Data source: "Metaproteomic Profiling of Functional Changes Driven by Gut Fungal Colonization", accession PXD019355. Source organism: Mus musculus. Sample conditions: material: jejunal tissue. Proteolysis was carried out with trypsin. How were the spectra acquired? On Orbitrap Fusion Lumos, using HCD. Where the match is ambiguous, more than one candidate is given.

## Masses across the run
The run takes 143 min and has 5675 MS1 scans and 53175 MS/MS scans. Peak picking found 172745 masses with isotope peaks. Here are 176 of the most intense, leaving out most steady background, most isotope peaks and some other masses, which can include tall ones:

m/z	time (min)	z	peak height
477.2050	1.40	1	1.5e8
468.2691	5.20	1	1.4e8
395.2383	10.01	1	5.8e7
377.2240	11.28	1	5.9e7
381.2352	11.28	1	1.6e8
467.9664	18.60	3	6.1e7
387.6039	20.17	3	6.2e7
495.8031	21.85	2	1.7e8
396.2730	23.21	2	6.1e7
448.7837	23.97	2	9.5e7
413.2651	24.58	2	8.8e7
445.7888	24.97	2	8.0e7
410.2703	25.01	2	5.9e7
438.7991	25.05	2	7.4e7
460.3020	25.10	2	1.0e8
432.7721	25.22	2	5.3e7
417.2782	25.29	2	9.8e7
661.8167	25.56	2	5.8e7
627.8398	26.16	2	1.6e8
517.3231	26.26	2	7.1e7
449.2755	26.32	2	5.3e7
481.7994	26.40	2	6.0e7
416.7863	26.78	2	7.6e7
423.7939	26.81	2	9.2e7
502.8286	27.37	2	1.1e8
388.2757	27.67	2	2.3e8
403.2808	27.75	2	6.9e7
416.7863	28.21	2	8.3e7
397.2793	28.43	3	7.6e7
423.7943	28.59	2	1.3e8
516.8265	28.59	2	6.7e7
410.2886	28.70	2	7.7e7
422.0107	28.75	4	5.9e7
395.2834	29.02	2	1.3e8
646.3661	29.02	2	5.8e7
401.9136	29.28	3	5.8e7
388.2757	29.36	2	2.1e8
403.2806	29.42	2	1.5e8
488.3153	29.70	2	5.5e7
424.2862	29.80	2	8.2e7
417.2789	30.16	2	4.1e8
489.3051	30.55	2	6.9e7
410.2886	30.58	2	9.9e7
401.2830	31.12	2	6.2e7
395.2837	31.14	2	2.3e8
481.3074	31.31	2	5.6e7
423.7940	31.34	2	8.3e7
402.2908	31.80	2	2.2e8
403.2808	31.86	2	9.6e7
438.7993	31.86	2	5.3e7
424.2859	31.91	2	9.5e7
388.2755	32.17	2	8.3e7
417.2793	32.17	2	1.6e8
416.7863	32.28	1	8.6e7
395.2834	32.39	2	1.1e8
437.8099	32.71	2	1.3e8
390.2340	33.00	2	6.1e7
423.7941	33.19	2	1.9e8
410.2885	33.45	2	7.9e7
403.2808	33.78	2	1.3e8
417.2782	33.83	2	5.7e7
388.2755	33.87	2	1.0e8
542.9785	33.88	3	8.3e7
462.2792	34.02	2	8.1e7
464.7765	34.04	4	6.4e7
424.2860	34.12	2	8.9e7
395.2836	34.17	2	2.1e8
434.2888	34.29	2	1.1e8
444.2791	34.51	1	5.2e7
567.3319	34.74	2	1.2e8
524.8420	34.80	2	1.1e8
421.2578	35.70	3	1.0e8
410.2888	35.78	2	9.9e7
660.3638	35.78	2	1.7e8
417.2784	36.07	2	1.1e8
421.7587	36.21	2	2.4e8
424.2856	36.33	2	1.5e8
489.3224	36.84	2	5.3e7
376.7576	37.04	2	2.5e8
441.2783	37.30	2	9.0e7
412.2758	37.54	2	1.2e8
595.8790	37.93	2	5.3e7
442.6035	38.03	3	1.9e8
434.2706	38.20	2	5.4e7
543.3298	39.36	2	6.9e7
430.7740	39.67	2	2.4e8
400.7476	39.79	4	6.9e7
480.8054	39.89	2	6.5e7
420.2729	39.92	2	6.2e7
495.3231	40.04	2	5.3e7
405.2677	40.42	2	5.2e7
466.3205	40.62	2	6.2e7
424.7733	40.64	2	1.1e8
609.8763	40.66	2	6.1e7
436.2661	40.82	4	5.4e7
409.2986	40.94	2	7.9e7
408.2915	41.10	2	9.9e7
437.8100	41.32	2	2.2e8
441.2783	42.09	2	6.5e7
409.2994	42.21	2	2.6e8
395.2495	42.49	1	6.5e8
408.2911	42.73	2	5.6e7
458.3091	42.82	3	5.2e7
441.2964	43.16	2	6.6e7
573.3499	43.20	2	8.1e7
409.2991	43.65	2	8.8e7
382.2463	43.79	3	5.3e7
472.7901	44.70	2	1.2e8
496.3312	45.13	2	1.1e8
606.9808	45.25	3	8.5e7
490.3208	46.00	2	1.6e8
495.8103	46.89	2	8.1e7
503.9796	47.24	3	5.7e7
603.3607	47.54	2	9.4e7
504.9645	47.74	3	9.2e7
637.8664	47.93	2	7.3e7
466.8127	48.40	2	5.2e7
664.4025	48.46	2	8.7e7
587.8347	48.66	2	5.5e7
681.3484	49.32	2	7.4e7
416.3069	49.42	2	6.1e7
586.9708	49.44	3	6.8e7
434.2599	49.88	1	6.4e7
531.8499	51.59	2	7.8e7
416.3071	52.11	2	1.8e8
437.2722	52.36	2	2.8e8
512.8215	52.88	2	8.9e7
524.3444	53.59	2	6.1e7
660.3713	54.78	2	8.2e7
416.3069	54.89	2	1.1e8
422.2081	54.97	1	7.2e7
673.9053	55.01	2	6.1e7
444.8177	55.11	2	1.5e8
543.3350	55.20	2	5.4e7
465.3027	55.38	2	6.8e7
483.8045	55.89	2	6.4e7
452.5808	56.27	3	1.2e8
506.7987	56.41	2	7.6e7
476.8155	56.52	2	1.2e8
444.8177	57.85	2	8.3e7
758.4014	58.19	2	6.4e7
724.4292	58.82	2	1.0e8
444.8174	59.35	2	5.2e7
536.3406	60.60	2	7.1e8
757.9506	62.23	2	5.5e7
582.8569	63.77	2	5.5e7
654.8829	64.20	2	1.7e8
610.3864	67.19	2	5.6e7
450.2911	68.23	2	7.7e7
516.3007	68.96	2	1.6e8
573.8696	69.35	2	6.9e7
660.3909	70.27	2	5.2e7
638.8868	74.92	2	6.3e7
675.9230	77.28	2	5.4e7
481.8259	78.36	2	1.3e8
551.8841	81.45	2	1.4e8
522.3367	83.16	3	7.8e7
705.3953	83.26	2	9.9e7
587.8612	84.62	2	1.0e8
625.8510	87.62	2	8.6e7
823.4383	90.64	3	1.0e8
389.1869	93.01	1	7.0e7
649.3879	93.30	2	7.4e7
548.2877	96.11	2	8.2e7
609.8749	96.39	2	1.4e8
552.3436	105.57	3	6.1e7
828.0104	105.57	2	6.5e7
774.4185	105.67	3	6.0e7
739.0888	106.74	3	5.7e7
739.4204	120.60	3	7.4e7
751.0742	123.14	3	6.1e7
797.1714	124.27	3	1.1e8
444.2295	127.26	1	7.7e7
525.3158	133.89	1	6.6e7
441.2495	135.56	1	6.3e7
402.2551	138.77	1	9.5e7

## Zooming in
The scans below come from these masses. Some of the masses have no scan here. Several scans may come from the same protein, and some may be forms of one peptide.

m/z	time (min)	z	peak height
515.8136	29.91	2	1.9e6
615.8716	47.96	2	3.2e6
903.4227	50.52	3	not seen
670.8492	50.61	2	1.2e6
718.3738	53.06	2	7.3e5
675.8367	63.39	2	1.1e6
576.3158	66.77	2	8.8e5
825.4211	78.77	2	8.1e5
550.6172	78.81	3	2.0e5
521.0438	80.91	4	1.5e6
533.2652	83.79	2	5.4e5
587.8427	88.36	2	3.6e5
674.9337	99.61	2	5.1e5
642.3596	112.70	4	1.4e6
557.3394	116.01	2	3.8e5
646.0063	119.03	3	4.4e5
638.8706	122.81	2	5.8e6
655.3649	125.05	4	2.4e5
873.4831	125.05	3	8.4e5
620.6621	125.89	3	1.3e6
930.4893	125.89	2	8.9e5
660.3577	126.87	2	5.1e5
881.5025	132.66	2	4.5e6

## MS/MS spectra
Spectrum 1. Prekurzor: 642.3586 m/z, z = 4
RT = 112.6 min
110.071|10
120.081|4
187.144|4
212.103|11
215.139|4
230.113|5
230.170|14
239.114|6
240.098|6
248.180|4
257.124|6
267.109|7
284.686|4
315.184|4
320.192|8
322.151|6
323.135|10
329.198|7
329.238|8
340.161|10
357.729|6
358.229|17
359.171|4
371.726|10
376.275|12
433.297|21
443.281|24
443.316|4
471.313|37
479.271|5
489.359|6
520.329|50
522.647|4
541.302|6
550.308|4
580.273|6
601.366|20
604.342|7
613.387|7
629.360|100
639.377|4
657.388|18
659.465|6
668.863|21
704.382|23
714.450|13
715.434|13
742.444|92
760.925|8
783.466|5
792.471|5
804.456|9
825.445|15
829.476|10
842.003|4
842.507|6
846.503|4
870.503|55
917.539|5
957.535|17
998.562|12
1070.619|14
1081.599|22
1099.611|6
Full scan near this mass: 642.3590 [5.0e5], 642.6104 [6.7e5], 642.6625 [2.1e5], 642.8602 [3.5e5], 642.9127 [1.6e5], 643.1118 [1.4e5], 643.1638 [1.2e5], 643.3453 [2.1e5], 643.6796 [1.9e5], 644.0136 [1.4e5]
Fragment annotation: {"376.28": "y1", "433.30": "y2", "520.33": "y3", "657.39": "y4", "329.20": "y4(2+)", "804.46": "y5", "917.54": "y6", "358.23": "b1", "471.31": "b2", "715.43": "b4", "829.48": "b5", "957.54": "b6", "1070.62": "b7", "604.34": "b8(2+)", "668.86": "b9(2+)", "704.38": "b10(2+)", "760.93": "b11(2+)", "825.45": "b12(2+)", "639.38": "y4-18", "320.19": "y4-18(2+)", "443.32": "a2", "359.17": "PFN internal", "110.07": "Imm-H", "120.08": "Imm-F", "230.17": "intact tag"}
Rank 1: [TMT6plex]-QLPFNQLHEALELFHSGK[TMT6plex]
Probability: 0.99

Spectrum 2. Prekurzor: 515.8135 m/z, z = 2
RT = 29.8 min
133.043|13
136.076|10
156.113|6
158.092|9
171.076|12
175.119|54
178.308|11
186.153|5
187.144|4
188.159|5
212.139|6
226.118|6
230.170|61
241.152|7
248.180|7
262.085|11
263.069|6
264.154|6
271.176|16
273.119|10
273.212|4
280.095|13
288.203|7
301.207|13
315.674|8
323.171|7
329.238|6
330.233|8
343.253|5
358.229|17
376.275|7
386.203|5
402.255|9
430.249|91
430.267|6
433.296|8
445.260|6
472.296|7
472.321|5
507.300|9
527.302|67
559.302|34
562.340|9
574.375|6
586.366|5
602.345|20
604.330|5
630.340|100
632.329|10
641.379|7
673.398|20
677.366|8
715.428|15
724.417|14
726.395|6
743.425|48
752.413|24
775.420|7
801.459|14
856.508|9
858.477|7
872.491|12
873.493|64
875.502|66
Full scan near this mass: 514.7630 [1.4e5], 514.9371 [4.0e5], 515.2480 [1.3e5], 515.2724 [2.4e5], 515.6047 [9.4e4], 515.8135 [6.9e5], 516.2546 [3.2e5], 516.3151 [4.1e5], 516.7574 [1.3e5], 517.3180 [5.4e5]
Fragment annotation: {"175.12": "y1", "288.20": "y2", "472.32": "y4", "586.37": "y5", "673.40": "y6", "358.23": "b1", "445.26": "b2", "559.30": "b3", "630.34": "b4", "743.43": "b5", "856.51": "b6", "158.09": "y1-17", "271.18": "y2-17", "726.40": "b5-17", "330.23": "a1", "602.35": "a4", "715.43": "a5", "507.30": "parent-17(2+)", "273.12": "SNA internal", "386.20": "SNAI internal", "230.17": "intact tag"}
Rank 1: [TMT6plex]-QSNAILR
Probability: 0.99

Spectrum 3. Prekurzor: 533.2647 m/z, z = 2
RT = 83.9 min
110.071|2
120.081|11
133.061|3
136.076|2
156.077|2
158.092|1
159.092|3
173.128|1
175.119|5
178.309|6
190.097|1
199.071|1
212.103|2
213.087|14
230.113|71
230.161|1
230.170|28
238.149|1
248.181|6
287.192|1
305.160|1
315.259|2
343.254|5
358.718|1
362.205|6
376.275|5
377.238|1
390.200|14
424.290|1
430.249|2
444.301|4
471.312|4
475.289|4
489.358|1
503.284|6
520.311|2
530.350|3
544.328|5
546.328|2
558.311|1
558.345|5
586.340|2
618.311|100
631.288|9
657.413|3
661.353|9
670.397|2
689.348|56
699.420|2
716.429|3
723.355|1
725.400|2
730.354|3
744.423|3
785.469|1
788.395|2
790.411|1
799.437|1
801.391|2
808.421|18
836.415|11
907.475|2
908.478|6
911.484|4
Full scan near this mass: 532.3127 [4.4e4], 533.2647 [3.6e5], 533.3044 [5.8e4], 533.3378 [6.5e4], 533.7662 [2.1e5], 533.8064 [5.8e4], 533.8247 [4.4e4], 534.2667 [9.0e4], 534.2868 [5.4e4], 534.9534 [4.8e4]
Fragment annotation: {"133.06": "y1", "230.11": "y2", "390.20": "b1", "503.28": "b2", "618.31": "b3", "689.35": "b4", "836.42": "b5", "212.10": "y2-18", "213.09": "y2-17", "362.21": "a1", "475.29": "a2", "661.35": "a4", "808.42": "a5", "120.08": "Imm-F", "230.17": "intact tag"}
Rank 1: [TMT6plex]-C[Carbamidomethyl]LDAFPN
Probability: 0.98

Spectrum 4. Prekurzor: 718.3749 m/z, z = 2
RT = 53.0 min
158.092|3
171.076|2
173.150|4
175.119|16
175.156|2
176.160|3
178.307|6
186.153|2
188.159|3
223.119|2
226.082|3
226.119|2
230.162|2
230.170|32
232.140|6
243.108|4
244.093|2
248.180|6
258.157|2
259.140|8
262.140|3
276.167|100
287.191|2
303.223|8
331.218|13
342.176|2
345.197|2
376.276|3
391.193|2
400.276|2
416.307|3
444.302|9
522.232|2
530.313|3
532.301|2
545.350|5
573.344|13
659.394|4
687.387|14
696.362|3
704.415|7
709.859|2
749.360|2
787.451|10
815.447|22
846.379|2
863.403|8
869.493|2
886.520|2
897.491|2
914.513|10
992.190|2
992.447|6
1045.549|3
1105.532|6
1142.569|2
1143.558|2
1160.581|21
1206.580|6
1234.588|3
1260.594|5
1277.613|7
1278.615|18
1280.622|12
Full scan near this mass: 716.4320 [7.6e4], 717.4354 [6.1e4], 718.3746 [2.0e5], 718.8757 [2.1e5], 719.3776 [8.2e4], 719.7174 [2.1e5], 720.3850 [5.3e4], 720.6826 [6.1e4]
Fragment annotation: {"175.12": "y1", "276.17": "y2", "391.19": "y3", "522.23": "y4", "749.36": "y6", "863.40": "y7", "992.45": "y8", "1105.53": "y9", "331.22": "b1", "444.30": "b2", "573.34": "b3", "687.39": "b4", "815.45": "b5", "914.51": "b6", "1045.55": "b7", "1160.58": "b8", "158.09": "y1-17", "258.16": "y2-18", "259.14": "y2-17", "846.38": "y7-17", "897.49": "b6-17", "1142.57": "b8-18", "1143.56": "b8-17", "303.22": "a1", "416.31": "a2", "545.35": "a3", "659.39": "a4", "787.45": "a5", "886.52": "a6", "709.86": "parent-17(2+)", "226.08": "EN-18 internal", "243.11": "NQ internal", "244.09": "EN internal", "342.18": "NQV internal", "230.17": "intact tag"}
Rank 1: [TMT6plex]-TLENQVMDTR
Probability: 0.99

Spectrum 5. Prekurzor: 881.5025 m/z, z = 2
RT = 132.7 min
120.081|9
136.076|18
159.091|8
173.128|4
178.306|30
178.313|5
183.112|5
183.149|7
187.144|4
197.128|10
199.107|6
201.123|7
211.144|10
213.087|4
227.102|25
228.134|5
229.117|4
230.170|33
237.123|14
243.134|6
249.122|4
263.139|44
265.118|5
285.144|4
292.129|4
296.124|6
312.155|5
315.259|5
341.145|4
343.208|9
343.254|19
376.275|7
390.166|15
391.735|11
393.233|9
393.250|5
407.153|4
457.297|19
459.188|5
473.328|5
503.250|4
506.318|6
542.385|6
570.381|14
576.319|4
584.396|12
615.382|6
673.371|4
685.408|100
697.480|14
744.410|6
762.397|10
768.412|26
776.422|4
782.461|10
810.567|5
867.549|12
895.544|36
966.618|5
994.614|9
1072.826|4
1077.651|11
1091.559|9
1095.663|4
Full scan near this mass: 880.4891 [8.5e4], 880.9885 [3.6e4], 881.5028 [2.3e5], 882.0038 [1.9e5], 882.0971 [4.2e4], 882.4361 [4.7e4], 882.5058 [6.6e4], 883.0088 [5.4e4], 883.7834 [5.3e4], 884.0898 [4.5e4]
Fragment annotation: {"263.14": "y2", "343.25": "b1", "457.30": "b2", "570.38": "b3", "685.41": "b4", "782.46": "b5", "895.54": "b6", "994.61": "b7", "1095.66": "b8", "1077.65": "b8-18", "315.26": "a1", "542.39": "a3", "867.55": "a6", "966.62": "a7", "173.13": "VT-28 internal", "183.11": "VT-18 internal", "183.15": "PL-28 internal", "201.12": "VT internal", "211.14": "PL internal", "213.09": "DP internal", "228.13": "NI internal", "229.12": "ID internal", "237.12": "TY-28 internal", "265.12": "TY internal", "292.13": "YQ internal", "120.08": "Imm-F", "136.08": "Imm-Y", "230.17": "intact tag"}
Rank 1: [TMT6plex]-INIDPLVTYQLPF
Probability: 0.99

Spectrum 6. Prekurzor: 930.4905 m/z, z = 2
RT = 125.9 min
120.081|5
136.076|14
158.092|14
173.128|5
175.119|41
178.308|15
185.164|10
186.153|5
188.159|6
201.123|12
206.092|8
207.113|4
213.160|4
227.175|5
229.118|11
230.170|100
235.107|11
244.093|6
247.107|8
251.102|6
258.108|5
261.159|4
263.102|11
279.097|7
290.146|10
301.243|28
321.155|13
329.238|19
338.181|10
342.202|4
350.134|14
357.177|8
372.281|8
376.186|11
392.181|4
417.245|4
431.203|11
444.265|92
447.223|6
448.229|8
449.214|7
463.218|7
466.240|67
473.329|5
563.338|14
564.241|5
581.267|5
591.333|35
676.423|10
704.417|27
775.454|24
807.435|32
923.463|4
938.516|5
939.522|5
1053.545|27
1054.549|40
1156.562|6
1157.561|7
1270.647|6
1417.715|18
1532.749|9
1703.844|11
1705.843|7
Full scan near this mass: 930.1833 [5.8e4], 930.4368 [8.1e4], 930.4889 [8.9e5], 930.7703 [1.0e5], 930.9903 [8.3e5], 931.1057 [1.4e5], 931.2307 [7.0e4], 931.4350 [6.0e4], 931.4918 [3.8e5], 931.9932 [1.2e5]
Fragment annotation: {"175.12": "y1", "338.18": "y2", "466.24": "y3", "581.27": "y4", "807.44": "y6", "1156.56": "y9", "329.24": "b1", "444.27": "b2", "591.33": "b3", "704.42": "b4", "775.45": "b5", "938.52": "b6", "1053.55": "b7", "158.09": "y1-17", "321.16": "y2-17", "448.23": "y3-18", "449.21": "y3-17", "564.24": "y4-17", "301.24": "a1", "563.34": "a3", "676.42": "a4", "201.12": "DI-28 internal", "207.11": "AY-28 internal", "227.18": "IL internal", "229.12": "DI internal", "235.11": "AY internal", "244.09": "DQ internal", "251.10": "YD-28 internal", "261.16": "FL internal", "263.10": "DF internal", "279.10": "YD internal", "342.20": "DIL internal", "350.13": "AYD internal", "357.18": "LDQ internal", "376.19": "DFL internal", "392.18": "YDI internal", "447.22": "DFLA internal", "463.22": "LAYD internal", "120.08": "Imm-F", "136.08": "Imm-Y", "230.17": "intact tag", "939.52": "b6 13C", "1157.56": "y9 13C"}
Rank 1: [TMT6plex]-VDFLAYDILDQYR
Probability: 0.99

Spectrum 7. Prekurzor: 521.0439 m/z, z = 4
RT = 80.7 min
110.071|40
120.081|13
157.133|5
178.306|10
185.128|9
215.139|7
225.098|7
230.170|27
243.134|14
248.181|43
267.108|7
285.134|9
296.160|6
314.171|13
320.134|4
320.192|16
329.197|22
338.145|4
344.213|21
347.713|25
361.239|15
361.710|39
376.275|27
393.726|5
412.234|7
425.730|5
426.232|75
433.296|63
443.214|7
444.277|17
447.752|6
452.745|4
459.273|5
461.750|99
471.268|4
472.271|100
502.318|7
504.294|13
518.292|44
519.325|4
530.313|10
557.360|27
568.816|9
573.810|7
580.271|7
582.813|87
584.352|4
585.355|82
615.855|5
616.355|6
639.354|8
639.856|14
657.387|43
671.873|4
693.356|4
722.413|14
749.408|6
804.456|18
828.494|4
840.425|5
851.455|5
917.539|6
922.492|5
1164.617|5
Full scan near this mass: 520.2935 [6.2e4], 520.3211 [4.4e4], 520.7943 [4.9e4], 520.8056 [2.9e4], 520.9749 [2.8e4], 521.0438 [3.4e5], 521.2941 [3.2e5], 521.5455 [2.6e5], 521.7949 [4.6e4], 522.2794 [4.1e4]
Compared with scan 1, the neutral mass is about 485.26 Da lighter. Shared peaks include that scan's y1, y2, y4, y4(2+), y5 and y6. Moved by the same mass, divided by the ion's charge: that scan's b5 to 344.21 (b1 here), b6 to 472.27 (b2 here), b7 to 585.36 (b3 here), b8(2+) to 361.71 (b4(2+) here), b9(2+) to 426.23 (b5(2+) here).
Fragment annotation: {"376.28": "y1", "433.30": "y2", "657.39": "y4", "329.20": "y4(2+)", "804.46": "y5", "917.54": "y6", "459.27": "y6(2+)", "615.86": "y9(2+)", "344.21": "b1", "472.27": "b2", "585.36": "b3", "722.41": "b4", "361.71": "b4(2+)", "851.46": "b5", "426.23": "b5(2+)", "922.49": "b6", "461.75": "b6(2+)", "518.29": "b7(2+)", "1164.62": "b8", "582.81": "b8(2+)", "639.35": "b9(2+)", "502.32": "y3-18", "320.19": "y4-18(2+)", "393.73": "y5-18(2+)", "452.75": "b6-18(2+)", "573.81": "b8-18(2+)", "444.28": "a2", "557.36": "a3", "157.13": "AL-28 internal", "185.13": "AL internal", "215.14": "LE-28 internal", "225.10": "HS internal", "243.13": "LE internal", "267.11": "HE internal", "285.13": "FH internal", "296.16": "EAL-18 internal", "314.17": "EAL internal", "320.13": "HEA-18 internal", "338.15": "HEA internal", "443.21": "EALE internal", "110.07": "Imm-H", "120.08": "Imm-F", "230.17": "intact tag", "616.36": "y9(2+) 13C"}
Rank 1: [TMT6plex]-NQLHEALELFHSGK[TMT6plex]
Probability: 0.99

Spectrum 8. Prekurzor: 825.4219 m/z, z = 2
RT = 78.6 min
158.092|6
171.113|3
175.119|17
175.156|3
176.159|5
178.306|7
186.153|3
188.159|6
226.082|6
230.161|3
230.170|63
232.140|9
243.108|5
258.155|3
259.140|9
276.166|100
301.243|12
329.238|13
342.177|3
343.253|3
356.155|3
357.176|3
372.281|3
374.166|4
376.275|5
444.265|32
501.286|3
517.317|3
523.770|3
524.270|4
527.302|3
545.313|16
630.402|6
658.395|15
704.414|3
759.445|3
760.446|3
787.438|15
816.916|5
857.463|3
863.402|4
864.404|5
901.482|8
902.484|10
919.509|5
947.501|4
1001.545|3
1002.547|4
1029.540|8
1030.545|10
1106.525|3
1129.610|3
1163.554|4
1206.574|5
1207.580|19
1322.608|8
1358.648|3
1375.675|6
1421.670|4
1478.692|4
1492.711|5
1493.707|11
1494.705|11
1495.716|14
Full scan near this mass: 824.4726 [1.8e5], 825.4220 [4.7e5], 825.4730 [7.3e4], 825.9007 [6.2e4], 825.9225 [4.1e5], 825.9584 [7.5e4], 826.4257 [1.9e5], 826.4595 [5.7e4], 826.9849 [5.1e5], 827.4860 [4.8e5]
Against scan 4, the neutral mass is about 214.09 Da heavier. Shared peaks include scan 4's y1, y2 and y7. Shifted by that mass: scan 4's b1 to 545.31 (b3 here), b2 to 658.40 (b4 here), b3 to 787.44 (b5 here), b4 to 901.48 (b6 here), b5 to 1029.54 (b7 here).
Fragment annotation: {"175.12": "y1", "276.17": "y2", "863.40": "y7", "1206.57": "y10", "329.24": "b1", "444.27": "b2", "545.31": "b3", "658.40": "b4", "787.44": "b5", "901.48": "b6", "1029.54": "b7", "158.09": "y1-17", "258.16": "y2-18", "259.14": "y2-17", "374.17": "y3-17", "527.30": "b3-18", "301.24": "a1", "517.32": "a3", "630.40": "a4", "759.45": "a5", "1001.55": "a7", "243.11": "NQ internal", "342.18": "NQV internal", "357.18": "LEN internal", "230.17": "intact tag"}
Rank 1: [TMT6plex]-VDTLENQVMDTR
Probability: 0.99

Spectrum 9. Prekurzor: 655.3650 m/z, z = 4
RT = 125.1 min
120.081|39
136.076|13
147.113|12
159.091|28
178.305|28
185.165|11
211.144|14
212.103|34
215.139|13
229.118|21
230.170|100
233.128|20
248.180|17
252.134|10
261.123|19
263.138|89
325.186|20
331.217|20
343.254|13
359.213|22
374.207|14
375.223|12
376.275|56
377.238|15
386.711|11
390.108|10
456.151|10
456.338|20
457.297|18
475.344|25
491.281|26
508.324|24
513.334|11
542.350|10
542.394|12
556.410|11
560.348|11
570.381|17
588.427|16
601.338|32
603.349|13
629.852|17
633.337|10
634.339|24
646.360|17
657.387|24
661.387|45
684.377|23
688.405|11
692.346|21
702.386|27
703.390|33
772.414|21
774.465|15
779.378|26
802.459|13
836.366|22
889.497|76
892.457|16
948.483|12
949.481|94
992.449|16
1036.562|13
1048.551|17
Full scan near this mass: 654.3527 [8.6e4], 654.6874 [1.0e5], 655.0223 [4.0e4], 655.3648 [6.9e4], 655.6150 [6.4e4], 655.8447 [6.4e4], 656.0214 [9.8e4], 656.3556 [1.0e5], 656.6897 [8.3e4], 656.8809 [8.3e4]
Fragment annotation: {"376.28": "y1", "513.33": "y2", "657.39": "y4", "772.41": "y5", "386.71": "y5(2+)", "629.85": "y9(2+)", "377.24": "b1", "491.28": "b2", "661.39": "b4", "774.47": "b5", "889.50": "b6", "1036.56": "b7", "325.19": "PNL internal", "374.21": "LPY internal", "120.08": "Imm-F", "136.08": "Imm-Y", "230.17": "intact tag"}
Rank 1: [TMT6plex]-FNLGLDFPNLPYLIDGSHK[TMT6plex]
Probability: 0.99

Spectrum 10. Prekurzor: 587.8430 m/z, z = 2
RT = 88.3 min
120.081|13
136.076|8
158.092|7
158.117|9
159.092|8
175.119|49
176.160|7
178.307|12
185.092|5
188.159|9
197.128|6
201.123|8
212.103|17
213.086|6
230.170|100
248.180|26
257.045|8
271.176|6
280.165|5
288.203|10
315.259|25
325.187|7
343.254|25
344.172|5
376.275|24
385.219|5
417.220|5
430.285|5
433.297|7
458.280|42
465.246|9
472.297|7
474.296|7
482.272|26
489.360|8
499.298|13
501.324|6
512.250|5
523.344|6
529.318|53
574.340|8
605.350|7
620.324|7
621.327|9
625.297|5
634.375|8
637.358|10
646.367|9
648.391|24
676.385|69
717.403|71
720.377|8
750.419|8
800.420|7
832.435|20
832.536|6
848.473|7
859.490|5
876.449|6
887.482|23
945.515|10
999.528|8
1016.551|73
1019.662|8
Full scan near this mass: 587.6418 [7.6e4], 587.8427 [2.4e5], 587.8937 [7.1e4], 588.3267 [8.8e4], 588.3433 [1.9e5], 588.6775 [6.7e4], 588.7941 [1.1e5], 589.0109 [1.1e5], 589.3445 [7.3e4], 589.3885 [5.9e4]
Fragment annotation: {"175.12": "y1", "288.20": "y2", "499.30": "y4", "646.37": "y5", "717.40": "y6", "832.44": "y7", "343.25": "b1", "458.28": "b2", "529.32": "b3", "676.39": "b4", "887.48": "b6", "158.09": "y1-17", "271.18": "y2-17", "385.22": "y3-17", "482.27": "y4-17", "315.26": "a1", "430.29": "a2", "501.32": "a3", "648.39": "a4", "859.49": "a6", "212.10": "PN internal", "325.19": "PNL internal", "120.08": "Imm-F", "230.17": "intact tag"}
Rank 1: [TMT6plex]-LDAFPNLR
Probability: 0.99

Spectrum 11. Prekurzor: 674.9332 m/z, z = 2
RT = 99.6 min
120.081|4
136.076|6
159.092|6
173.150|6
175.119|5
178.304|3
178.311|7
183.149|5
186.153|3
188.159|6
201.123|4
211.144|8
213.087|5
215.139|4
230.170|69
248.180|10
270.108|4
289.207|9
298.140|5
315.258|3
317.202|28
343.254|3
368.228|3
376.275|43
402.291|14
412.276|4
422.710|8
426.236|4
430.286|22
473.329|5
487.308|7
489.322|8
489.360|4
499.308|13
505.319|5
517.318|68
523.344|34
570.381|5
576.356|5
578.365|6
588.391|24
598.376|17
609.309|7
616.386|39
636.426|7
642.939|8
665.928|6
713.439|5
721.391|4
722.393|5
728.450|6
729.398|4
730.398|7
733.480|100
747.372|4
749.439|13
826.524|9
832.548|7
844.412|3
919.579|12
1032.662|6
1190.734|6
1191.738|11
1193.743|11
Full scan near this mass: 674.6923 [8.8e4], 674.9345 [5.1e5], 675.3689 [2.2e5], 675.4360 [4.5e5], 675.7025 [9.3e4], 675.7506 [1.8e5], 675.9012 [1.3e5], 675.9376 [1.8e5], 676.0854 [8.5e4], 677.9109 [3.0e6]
Fragment annotation: {"376.28": "y1", "523.34": "y2", "636.43": "y3", "733.48": "y4", "832.55": "y5", "919.58": "y6", "1032.66": "y7", "317.20": "b1", "430.29": "b2", "517.32": "b3", "616.39": "b4", "713.44": "b5", "826.52": "b6", "412.28": "b2-18", "499.31": "b3-18", "598.38": "b4-18", "289.21": "a1", "402.29": "a2", "489.32": "a3", "588.39": "a4", "665.93": "parent-18(2+)", "183.15": "PI-28 internal", "201.12": "IS internal", "211.14": "PI internal", "120.08": "Imm-F", "230.17": "intact tag"}
Rank 1: [TMT6plex]-SISVPIFK[TMT6plex]
Probability: 0.99

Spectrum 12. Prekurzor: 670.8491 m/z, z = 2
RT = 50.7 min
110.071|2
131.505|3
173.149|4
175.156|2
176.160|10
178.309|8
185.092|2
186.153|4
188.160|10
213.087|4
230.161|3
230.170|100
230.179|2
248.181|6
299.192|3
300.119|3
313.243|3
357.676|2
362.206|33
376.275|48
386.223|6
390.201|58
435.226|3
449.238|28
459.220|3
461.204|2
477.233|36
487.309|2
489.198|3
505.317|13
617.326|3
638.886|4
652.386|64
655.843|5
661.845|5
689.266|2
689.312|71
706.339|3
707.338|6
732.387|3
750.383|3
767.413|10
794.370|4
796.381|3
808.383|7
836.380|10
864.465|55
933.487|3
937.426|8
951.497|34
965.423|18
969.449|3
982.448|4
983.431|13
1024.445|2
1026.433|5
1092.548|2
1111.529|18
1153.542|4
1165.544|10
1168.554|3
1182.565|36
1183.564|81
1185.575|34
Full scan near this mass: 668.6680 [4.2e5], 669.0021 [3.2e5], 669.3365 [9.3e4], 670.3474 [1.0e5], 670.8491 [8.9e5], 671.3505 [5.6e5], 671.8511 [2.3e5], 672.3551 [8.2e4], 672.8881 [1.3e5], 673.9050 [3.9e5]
Fragment annotation: {"376.28": "y1", "505.32": "y2", "652.39": "y3", "767.41": "y4", "864.47": "y5", "951.50": "y6", "390.20": "b1", "477.23": "b2", "689.31": "b4", "836.38": "b5", "965.42": "b6", "487.31": "y2-18", "750.38": "y4-17", "933.49": "y6-18", "459.22": "b2-18", "362.21": "a1", "449.24": "a2", "808.38": "a5", "937.43": "a6", "661.85": "parent-18(2+)", "185.09": "SP internal", "213.09": "PD internal", "300.12": "SPD internal", "489.20": "PDFE internal", "230.17": "intact tag"}
Rank 1: [TMT6plex]-C[Carbamidomethyl]SPDFEK[TMT6plex]
Probability: 0.99

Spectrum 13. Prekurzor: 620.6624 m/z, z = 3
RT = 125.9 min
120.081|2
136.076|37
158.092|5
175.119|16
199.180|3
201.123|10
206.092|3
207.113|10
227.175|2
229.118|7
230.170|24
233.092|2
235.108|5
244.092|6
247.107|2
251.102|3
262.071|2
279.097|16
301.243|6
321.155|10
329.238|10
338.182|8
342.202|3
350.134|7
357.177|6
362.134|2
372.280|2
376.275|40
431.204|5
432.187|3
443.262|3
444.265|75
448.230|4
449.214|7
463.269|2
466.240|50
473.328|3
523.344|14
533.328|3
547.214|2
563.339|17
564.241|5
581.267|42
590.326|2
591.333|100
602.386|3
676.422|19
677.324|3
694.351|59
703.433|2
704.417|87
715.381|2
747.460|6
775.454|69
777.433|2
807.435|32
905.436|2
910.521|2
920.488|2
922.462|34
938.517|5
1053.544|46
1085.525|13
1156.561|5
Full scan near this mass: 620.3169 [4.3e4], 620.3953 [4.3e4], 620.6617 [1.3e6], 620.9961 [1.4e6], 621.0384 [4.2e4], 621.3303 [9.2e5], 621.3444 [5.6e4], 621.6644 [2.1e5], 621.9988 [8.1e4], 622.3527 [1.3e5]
Same neutral mass as scan 6, at another charge and at about the same time. Shared peaks include that scan's b6, b7, y1, y2, y3, y4, y6 and y9.
Fragment annotation: {"175.12": "y1", "338.18": "y2", "466.24": "y3", "581.27": "y4", "694.35": "y5", "807.44": "y6", "922.46": "y7", "1085.53": "y8", "1156.56": "y9", "329.24": "b1", "444.27": "b2", "591.33": "b3", "704.42": "b4", "775.45": "b5", "938.52": "b6", "1053.54": "b7", "158.09": "y1-17", "321.16": "y2-17", "448.23": "y3-18", "449.21": "y3-17", "564.24": "y4-17", "677.32": "y5-17", "905.44": "y7-17", "301.24": "a1", "563.34": "a3", "676.42": "a4", "747.46": "a5", "910.52": "a6", "199.18": "IL-28 internal", "201.12": "DI-28 internal", "207.11": "AY-28 internal", "227.18": "IL internal", "229.12": "DI internal", "235.11": "AY internal", "244.09": "DQ internal", "251.10": "YD-28 internal", "279.10": "YD internal", "342.20": "DIL internal", "350.13": "AYD internal", "357.18": "LDQ internal", "120.08": "Imm-F", "136.08": "Imm-Y", "230.17": "intact tag"}
Rank 1: [TMT6plex]-VDFLAYDILDQYR
Probability: 0.99

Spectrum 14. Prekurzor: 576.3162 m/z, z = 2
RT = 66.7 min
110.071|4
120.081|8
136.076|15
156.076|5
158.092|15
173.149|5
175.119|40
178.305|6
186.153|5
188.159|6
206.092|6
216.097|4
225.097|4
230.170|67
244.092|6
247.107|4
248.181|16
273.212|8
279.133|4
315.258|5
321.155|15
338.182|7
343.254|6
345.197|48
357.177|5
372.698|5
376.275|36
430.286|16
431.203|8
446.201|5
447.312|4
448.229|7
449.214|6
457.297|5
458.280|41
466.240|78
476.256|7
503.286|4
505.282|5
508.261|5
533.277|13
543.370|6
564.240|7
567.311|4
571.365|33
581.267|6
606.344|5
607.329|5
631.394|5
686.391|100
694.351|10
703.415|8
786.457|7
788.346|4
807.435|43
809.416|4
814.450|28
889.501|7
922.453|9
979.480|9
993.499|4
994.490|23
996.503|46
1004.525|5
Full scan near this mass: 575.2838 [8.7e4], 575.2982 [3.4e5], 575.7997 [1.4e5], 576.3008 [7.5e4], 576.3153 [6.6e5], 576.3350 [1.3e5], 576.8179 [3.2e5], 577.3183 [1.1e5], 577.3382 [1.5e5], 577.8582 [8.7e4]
Relative to scan 13, this peptide measures about 708.35 Da lighter. Recurring here: scan 13's y1, y2, y3, y4, y5 and y6. Moved by the same mass: that scan's b7 to 345.20 (b1 here).
Fragment annotation: {"175.12": "y1", "338.18": "y2", "466.24": "y3", "581.27": "y4", "694.35": "y5", "807.44": "y6", "345.20": "b1", "458.28": "b2", "571.37": "b3", "686.39": "b4", "814.45": "b5", "158.09": "y1-17", "321.16": "y2-17", "448.23": "y3-18", "449.21": "y3-17", "564.24": "y4-17", "430.29": "a2", "543.37": "a3", "786.46": "a5", "567.31": "parent-18(2+)", "216.10": "DQ-28 internal", "244.09": "DQ internal", "357.18": "LDQ internal", "136.08": "Imm-Y", "230.17": "intact tag"}
Rank 1: [TMT6plex]-DILDQYR
Probability: 0.99

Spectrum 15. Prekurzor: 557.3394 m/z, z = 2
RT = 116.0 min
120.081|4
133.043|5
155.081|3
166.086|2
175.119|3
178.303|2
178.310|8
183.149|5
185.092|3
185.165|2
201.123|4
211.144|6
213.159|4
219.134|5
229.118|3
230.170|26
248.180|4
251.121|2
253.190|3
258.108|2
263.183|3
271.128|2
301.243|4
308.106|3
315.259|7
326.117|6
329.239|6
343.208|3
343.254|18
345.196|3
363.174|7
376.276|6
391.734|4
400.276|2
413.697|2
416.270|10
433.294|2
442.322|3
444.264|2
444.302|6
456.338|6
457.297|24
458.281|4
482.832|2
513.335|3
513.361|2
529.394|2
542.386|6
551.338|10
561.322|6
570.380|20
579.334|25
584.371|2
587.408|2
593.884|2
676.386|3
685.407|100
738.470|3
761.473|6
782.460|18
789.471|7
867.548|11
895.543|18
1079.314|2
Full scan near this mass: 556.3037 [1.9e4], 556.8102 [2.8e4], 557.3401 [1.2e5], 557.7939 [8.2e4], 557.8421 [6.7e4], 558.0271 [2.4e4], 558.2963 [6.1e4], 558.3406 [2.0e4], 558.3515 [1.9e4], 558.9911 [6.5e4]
Relative to scan 5, the neutral mass is about 648.33 Da lighter. Shared peaks include scan 5's b1, b2, b3, b4, b5 and b6.
Fragment annotation: {"219.13": "y2", "343.25": "b1", "457.30": "b2", "570.38": "b3", "685.41": "b4", "782.46": "b5", "895.54": "b6", "201.12": "y2-18", "315.26": "a1", "542.39": "a3", "867.55": "a6", "183.15": "PL-28 internal", "185.17": "LV-28 internal", "211.14": "PL internal", "213.16": "LV internal", "229.12": "ID internal", "230.17": "intact tag"}
Rank 1: [TMT6plex]-INIDPLVT
Probability: 0.99

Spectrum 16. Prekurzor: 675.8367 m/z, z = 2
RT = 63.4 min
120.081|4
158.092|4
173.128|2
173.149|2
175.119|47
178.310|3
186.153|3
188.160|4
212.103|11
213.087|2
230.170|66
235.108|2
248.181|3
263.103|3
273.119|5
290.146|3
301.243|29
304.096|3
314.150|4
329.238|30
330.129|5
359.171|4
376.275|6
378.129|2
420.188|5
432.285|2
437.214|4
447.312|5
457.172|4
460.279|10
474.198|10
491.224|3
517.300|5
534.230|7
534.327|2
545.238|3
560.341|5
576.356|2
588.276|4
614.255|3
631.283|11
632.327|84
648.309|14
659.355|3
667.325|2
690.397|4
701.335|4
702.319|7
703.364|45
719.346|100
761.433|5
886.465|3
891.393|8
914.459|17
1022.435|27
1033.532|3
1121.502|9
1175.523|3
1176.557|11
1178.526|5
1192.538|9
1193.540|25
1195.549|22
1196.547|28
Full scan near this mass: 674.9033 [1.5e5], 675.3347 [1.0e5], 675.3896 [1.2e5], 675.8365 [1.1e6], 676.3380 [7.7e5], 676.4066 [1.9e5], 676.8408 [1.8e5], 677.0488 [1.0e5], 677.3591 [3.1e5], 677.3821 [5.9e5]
Fragment annotation: {"175.12": "y1", "290.15": "y2", "437.21": "y3", "648.31": "y5", "719.35": "y6", "891.39": "y8", "1022.44": "y9", "329.24": "b1", "460.28": "b2", "517.30": "b3", "632.33": "b4", "703.36": "b5", "914.46": "b7", "1176.56": "b9", "158.09": "y1-17", "273.12": "y2-17", "420.19": "y3-17", "534.23": "y4-17", "631.28": "y5-17", "701.34": "y6-18", "702.32": "y6-17", "301.24": "a1", "432.29": "a2", "886.47": "a7", "667.33": "parent-17(2+)", "212.10": "PN internal", "235.11": "FD-28 internal", "263.10": "FD internal", "304.10": "MGD internal", "359.17": "PNF internal", "474.20": "PNFD internal", "120.08": "Imm-F", "230.17": "intact tag"}
Rank 1: [TMT6plex]-VMGDAPNFDR
Probability: 0.99

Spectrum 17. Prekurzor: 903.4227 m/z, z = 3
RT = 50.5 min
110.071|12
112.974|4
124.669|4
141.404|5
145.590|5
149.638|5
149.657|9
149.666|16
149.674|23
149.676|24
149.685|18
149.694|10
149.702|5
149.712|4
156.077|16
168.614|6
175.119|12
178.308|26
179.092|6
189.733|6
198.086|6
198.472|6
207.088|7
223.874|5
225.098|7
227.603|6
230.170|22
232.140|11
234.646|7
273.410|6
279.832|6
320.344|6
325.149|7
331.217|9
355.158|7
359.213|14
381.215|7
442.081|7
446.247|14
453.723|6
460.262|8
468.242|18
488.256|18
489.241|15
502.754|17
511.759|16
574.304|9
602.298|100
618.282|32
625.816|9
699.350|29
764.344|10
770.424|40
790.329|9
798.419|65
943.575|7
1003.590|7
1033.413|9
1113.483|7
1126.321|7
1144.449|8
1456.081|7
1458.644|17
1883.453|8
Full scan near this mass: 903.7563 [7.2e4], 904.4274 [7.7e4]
Fragment annotation: {"175.12": "y1", "232.14": "y2", "489.24": "y5", "618.28": "y6", "790.33": "y8", "1033.41": "y10", "1458.64": "y14", "359.21": "b1", "488.26": "b2", "602.30": "b3", "699.35": "b4", "798.42": "b5", "468.24": "b6(2+)", "511.76": "b7(2+)", "625.82": "b9(2+)", "1144.45": "y11-17", "502.75": "b7-18(2+)", "331.22": "a1", "460.26": "a2", "574.30": "a3", "770.42": "a5", "207.09": "HS-18 internal", "225.10": "HS internal", "110.07": "Imm-H", "230.17": "intact tag"}
Rank 1: [TMT6plex]-EENPVHSVEPSIQENGDEAGEGR
Probability: 0.99

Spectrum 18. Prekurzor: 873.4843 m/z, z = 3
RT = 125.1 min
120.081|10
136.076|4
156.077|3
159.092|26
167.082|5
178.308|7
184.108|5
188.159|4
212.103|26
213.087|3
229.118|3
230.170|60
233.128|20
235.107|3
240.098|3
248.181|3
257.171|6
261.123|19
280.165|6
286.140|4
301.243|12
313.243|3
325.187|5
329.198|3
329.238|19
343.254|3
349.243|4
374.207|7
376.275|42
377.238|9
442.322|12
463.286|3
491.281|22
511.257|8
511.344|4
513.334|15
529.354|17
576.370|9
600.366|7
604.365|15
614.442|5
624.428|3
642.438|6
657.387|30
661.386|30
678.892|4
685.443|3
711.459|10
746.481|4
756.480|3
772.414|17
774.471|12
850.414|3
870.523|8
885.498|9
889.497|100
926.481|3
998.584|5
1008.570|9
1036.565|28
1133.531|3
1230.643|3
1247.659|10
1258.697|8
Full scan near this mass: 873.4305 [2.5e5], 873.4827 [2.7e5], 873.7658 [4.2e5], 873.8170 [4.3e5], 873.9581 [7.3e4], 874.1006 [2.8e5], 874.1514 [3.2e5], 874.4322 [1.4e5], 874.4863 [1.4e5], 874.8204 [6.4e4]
The same neutral mass as scan 9, in a different charge state and at about the same time. Recurring here: scan 9's b4, b5, b6, b7, y1, y2, y4 and y5.
Fragment annotation: {"376.28": "y1", "513.33": "y2", "257.17": "y2(2+)", "600.37": "y3", "657.39": "y4", "329.20": "y4(2+)", "772.41": "y5", "885.50": "y6", "998.58": "y7", "1258.70": "y9", "377.24": "b1", "491.28": "b2", "604.37": "b3", "661.39": "b4", "774.47": "b5", "889.50": "b6", "1036.57": "b7", "1247.66": "b9", "1230.64": "b9-17", "349.24": "a1", "463.29": "a2", "576.37": "a3", "746.48": "a5", "1008.57": "a7", "184.11": "PN-28 internal", "212.10": "PN internal", "229.12": "LD internal", "233.13": "PY-28 internal", "261.12": "PY internal", "286.14": "GLD internal", "325.19": "PNL internal", "374.21": "LPY internal", "120.08": "Imm-F", "136.08": "Imm-Y", "230.17": "intact tag"}
Rank 1: [TMT6plex]-FNLGLDFPNLPYLIDGSHK[TMT6plex]
Probability: 0.99

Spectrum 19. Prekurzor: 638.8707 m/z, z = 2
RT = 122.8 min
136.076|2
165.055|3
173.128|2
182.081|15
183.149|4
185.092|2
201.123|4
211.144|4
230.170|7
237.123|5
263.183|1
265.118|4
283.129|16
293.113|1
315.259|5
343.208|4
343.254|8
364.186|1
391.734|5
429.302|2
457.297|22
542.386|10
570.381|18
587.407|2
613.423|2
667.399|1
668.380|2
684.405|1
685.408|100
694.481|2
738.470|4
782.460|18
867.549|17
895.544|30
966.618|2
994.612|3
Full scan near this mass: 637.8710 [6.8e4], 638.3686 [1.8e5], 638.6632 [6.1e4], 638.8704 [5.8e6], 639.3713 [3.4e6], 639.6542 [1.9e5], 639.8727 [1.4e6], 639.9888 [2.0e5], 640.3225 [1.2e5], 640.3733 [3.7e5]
Against scan 15, the neutral mass is about 163.06 Da heavier. The peaks in common include scan 15's b1, b2, b3, b4, b5 and b6.
Fragment annotation: {"182.08": "y1", "283.13": "y2", "343.25": "b1", "457.30": "b2", "570.38": "b3", "685.41": "b4", "782.46": "b5", "895.54": "b6", "994.61": "b7", "265.12": "y2-18", "364.19": "y3-18", "667.40": "b4-18", "668.38": "b4-17", "315.26": "a1", "429.30": "a2", "542.39": "a3", "867.55": "a6", "966.62": "a7", "173.13": "VT-28 internal", "183.15": "PL-28 internal", "201.12": "VT internal", "211.14": "PL internal", "136.08": "Imm-Y", "230.17": "intact tag"}
Rank 1: [TMT6plex]-INIDPLVTY
Probability: 0.99

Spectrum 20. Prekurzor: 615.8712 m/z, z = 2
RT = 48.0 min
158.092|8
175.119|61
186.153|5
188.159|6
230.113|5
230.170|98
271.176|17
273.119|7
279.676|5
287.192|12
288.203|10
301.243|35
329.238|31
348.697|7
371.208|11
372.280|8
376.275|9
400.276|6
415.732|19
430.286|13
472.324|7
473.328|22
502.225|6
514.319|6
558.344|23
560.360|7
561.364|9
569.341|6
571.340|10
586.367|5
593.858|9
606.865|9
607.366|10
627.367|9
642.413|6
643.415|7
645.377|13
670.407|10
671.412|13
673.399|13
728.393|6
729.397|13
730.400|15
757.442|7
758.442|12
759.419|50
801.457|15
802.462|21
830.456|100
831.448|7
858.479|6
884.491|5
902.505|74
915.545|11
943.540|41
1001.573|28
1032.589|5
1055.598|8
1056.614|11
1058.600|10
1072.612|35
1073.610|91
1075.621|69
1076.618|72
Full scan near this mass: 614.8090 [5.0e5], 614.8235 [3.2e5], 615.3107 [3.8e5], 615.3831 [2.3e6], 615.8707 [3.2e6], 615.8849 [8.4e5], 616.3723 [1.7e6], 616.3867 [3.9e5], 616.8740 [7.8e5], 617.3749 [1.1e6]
Compared with scan 2, the neutral mass is about 200.12 Da heavier. Shared peaks include that scan's y1, y2, y4, y5 and y6. Shifted by that mass: scan 2's b1 to 558.34 (b3 here), b2 to 645.38 (b4 here), b3 to 759.42 (b5 here), b4 to 830.46 (b6 here), b5 to 943.54 (b7 here).
Fragment annotation: {"175.12": "y1", "288.20": "y2", "472.32": "y4", "586.37": "y5", "673.40": "y6", "801.46": "y7", "902.51": "y8", "329.24": "b1", "430.29": "b2", "558.34": "b3", "645.38": "b4", "759.42": "b5", "830.46": "b6", "943.54": "b7", "1056.61": "b8", "158.09": "y1-17", "271.18": "y2-17", "569.34": "y5-17", "884.49": "y8-18", "627.37": "b4-18", "301.24": "a1", "802.46": "a6", "915.55": "a7", "606.87": "parent-18(2+)", "230.11": "TQ internal", "273.12": "SNA internal", "230.17": "intact tag", "607.37": "parent-18(2+) 13C"}
Rank 1: [TMT6plex]-VTQSNAILR
Probability: 0.99
Further peaks fit a co-eluting peptide: [TMT6plex]-GINGVSPK[TMT6plex], charge 2, m/z 615.38; its peaks: y1 376.28, b2 400.28, y2 473.33, b3 514.32, y3 560.36, b4 571.34, b5 670.41, b6 757.44

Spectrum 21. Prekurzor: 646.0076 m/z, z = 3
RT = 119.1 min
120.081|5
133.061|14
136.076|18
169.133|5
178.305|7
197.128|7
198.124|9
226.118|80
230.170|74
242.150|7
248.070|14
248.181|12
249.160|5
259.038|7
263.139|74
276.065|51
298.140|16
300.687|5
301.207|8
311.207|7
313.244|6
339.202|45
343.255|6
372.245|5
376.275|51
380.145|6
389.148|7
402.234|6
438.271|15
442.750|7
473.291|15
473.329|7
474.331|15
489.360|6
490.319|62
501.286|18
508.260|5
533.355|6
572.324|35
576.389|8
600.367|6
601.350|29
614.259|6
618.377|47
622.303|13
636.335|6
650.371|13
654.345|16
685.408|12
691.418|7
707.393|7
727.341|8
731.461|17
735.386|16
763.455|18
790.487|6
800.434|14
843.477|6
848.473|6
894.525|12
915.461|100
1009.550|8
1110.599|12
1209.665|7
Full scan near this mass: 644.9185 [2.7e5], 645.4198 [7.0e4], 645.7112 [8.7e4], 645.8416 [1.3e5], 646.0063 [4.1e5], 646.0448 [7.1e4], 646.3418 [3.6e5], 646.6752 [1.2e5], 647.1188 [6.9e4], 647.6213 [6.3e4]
Fragment annotation: {"376.28": "y1", "490.32": "y2", "618.38": "y3", "731.46": "y4", "894.53": "y5", "1009.55": "y6", "1110.60": "y7", "1209.67": "y8", "276.07": "b2", "389.15": "b3", "614.26": "b5", "727.34": "b6", "473.29": "y2-17", "600.37": "y3-18", "601.35": "y3-17", "248.07": "a2", "339.20": "IPQ internal", "380.15": "TDY internal", "438.27": "PQIV internal", "654.35": "PQIVTD internal", "136.08": "Imm-Y", "230.17": "intact tag"}
Rank 1: DC[Carbamidomethyl]IPQIVTDYLQNK[TMT6plex]
Probability: 0.99

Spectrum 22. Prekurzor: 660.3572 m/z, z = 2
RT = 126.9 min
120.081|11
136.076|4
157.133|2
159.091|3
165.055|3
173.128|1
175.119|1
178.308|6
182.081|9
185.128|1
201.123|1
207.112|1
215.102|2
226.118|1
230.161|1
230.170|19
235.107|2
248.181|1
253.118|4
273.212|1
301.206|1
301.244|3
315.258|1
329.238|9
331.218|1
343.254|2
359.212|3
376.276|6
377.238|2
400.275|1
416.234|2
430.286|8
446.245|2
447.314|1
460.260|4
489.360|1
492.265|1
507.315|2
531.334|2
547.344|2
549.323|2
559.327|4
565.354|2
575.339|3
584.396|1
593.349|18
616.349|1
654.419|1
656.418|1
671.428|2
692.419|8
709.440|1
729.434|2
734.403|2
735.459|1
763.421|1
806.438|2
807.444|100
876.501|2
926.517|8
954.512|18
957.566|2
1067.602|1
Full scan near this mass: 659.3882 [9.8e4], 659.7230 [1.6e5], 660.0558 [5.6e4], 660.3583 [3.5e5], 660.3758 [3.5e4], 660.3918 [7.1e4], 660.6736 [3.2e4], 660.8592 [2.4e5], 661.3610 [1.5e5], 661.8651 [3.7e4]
Fragment annotation: {"182.08": "y1", "253.12": "y2", "329.24": "b1", "430.29": "b2", "593.35": "b3", "692.42": "b4", "807.44": "b5", "954.51": "b6", "1067.60": "b7", "235.11": "y2-18", "575.34": "b3-18", "301.24": "a1", "565.35": "a3", "926.52": "a6", "157.13": "LA-28 internal", "185.13": "LA internal", "215.10": "VD internal", "120.08": "Imm-F", "136.08": "Imm-Y", "230.17": "intact tag"}
Rank 1: [TMT6plex]-VTYVDFLAY
Probability: 0.99

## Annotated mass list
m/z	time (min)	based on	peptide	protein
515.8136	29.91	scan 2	[TMT6plex]-QSNAILR	Gstm3 (or a close relative)
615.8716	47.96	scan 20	[TMT6plex]-VTQSNAILR	Gstm3 (or a close relative)
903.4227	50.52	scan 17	[TMT6plex]-EENPVHSVEPSIQENGDEAGEGR	Hdlbp
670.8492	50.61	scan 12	[TMT6plex]-C[Carbamidomethyl]SPDFEK[TMT6plex]	Gstm3
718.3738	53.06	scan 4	[TMT6plex]-TLENQVMDTR	Gstm3
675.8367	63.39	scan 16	[TMT6plex]-VMGDAPNFDR	Gstm3
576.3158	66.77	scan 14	[TMT6plex]-DILDQYR	Gstm3 (or a close relative)
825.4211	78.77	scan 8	[TMT6plex]-VDTLENQVMDTR	Gstm3
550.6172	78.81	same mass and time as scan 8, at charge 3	[TMT6plex]-VDTLENQVMDTR	Gstm3
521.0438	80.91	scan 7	[TMT6plex]-NQLHEALELFHSGK[TMT6plex]	Adh6a
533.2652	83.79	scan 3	[TMT6plex]-C[Carbamidomethyl]LDAFPN	Gstm3 (or a close relative)
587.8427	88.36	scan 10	[TMT6plex]-LDAFPNLR	Gstm3 (or a close relative)
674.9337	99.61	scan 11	[TMT6plex]-SISVPIFK[TMT6plex]	Hdlbp
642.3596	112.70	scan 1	[TMT6plex]-QLPFNQLHEALELFHSGK[TMT6plex]	Adh6a
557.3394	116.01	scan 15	[TMT6plex]-INIDPLVT	Adh6a
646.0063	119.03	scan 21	DC[Carbamidomethyl]IPQIVTDYLQNK[TMT6plex]	Adh6a
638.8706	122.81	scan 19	[TMT6plex]-INIDPLVTY	Adh6a
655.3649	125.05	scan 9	[TMT6plex]-FNLGLDFPNLPYLIDGSHK[TMT6plex]	Gstm3
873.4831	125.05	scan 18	[TMT6plex]-FNLGLDFPNLPYLIDGSHK[TMT6plex]	Gstm3
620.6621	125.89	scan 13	[TMT6plex]-VDFLAYDILDQYR	Gstm3 (or a close relative)
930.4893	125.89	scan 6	[TMT6plex]-VDFLAYDILDQYR	Gstm3 (or a close relative)
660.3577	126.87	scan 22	[TMT6plex]-VTYVDFLAY	Gstm3 (or a close relative)
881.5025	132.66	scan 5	[TMT6plex]-INIDPLVTYQLPF	Adh6a

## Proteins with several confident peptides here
- Scans 1, 5, 7, 15, 19 and 21: 6 peptides of Alcohol dehydrogenase 6A (class V) (Adh6a, E9Q5Z6). These scans cover residues 327-367 of its 375 residues.
- Scans 2, 3, 4, 6, 8, 9, 10, 12, 13, 14, 16, 18, 20 and 22: 12 peptides of Glutathione S-transferase Mu 3 (Gstm3, P19639). These scans cover residues 34-43, 51-78, 97-108, 116-122, 153-168 and 174-182 of its 218 residues. 7 of the peptides could also come from a close relative.
- Scans 11 and 17: 2 peptides of Vigilin (Hdlbp, Q8VDJ3). These scans cover residues 583-590 and 913-935 of its 1268 residues.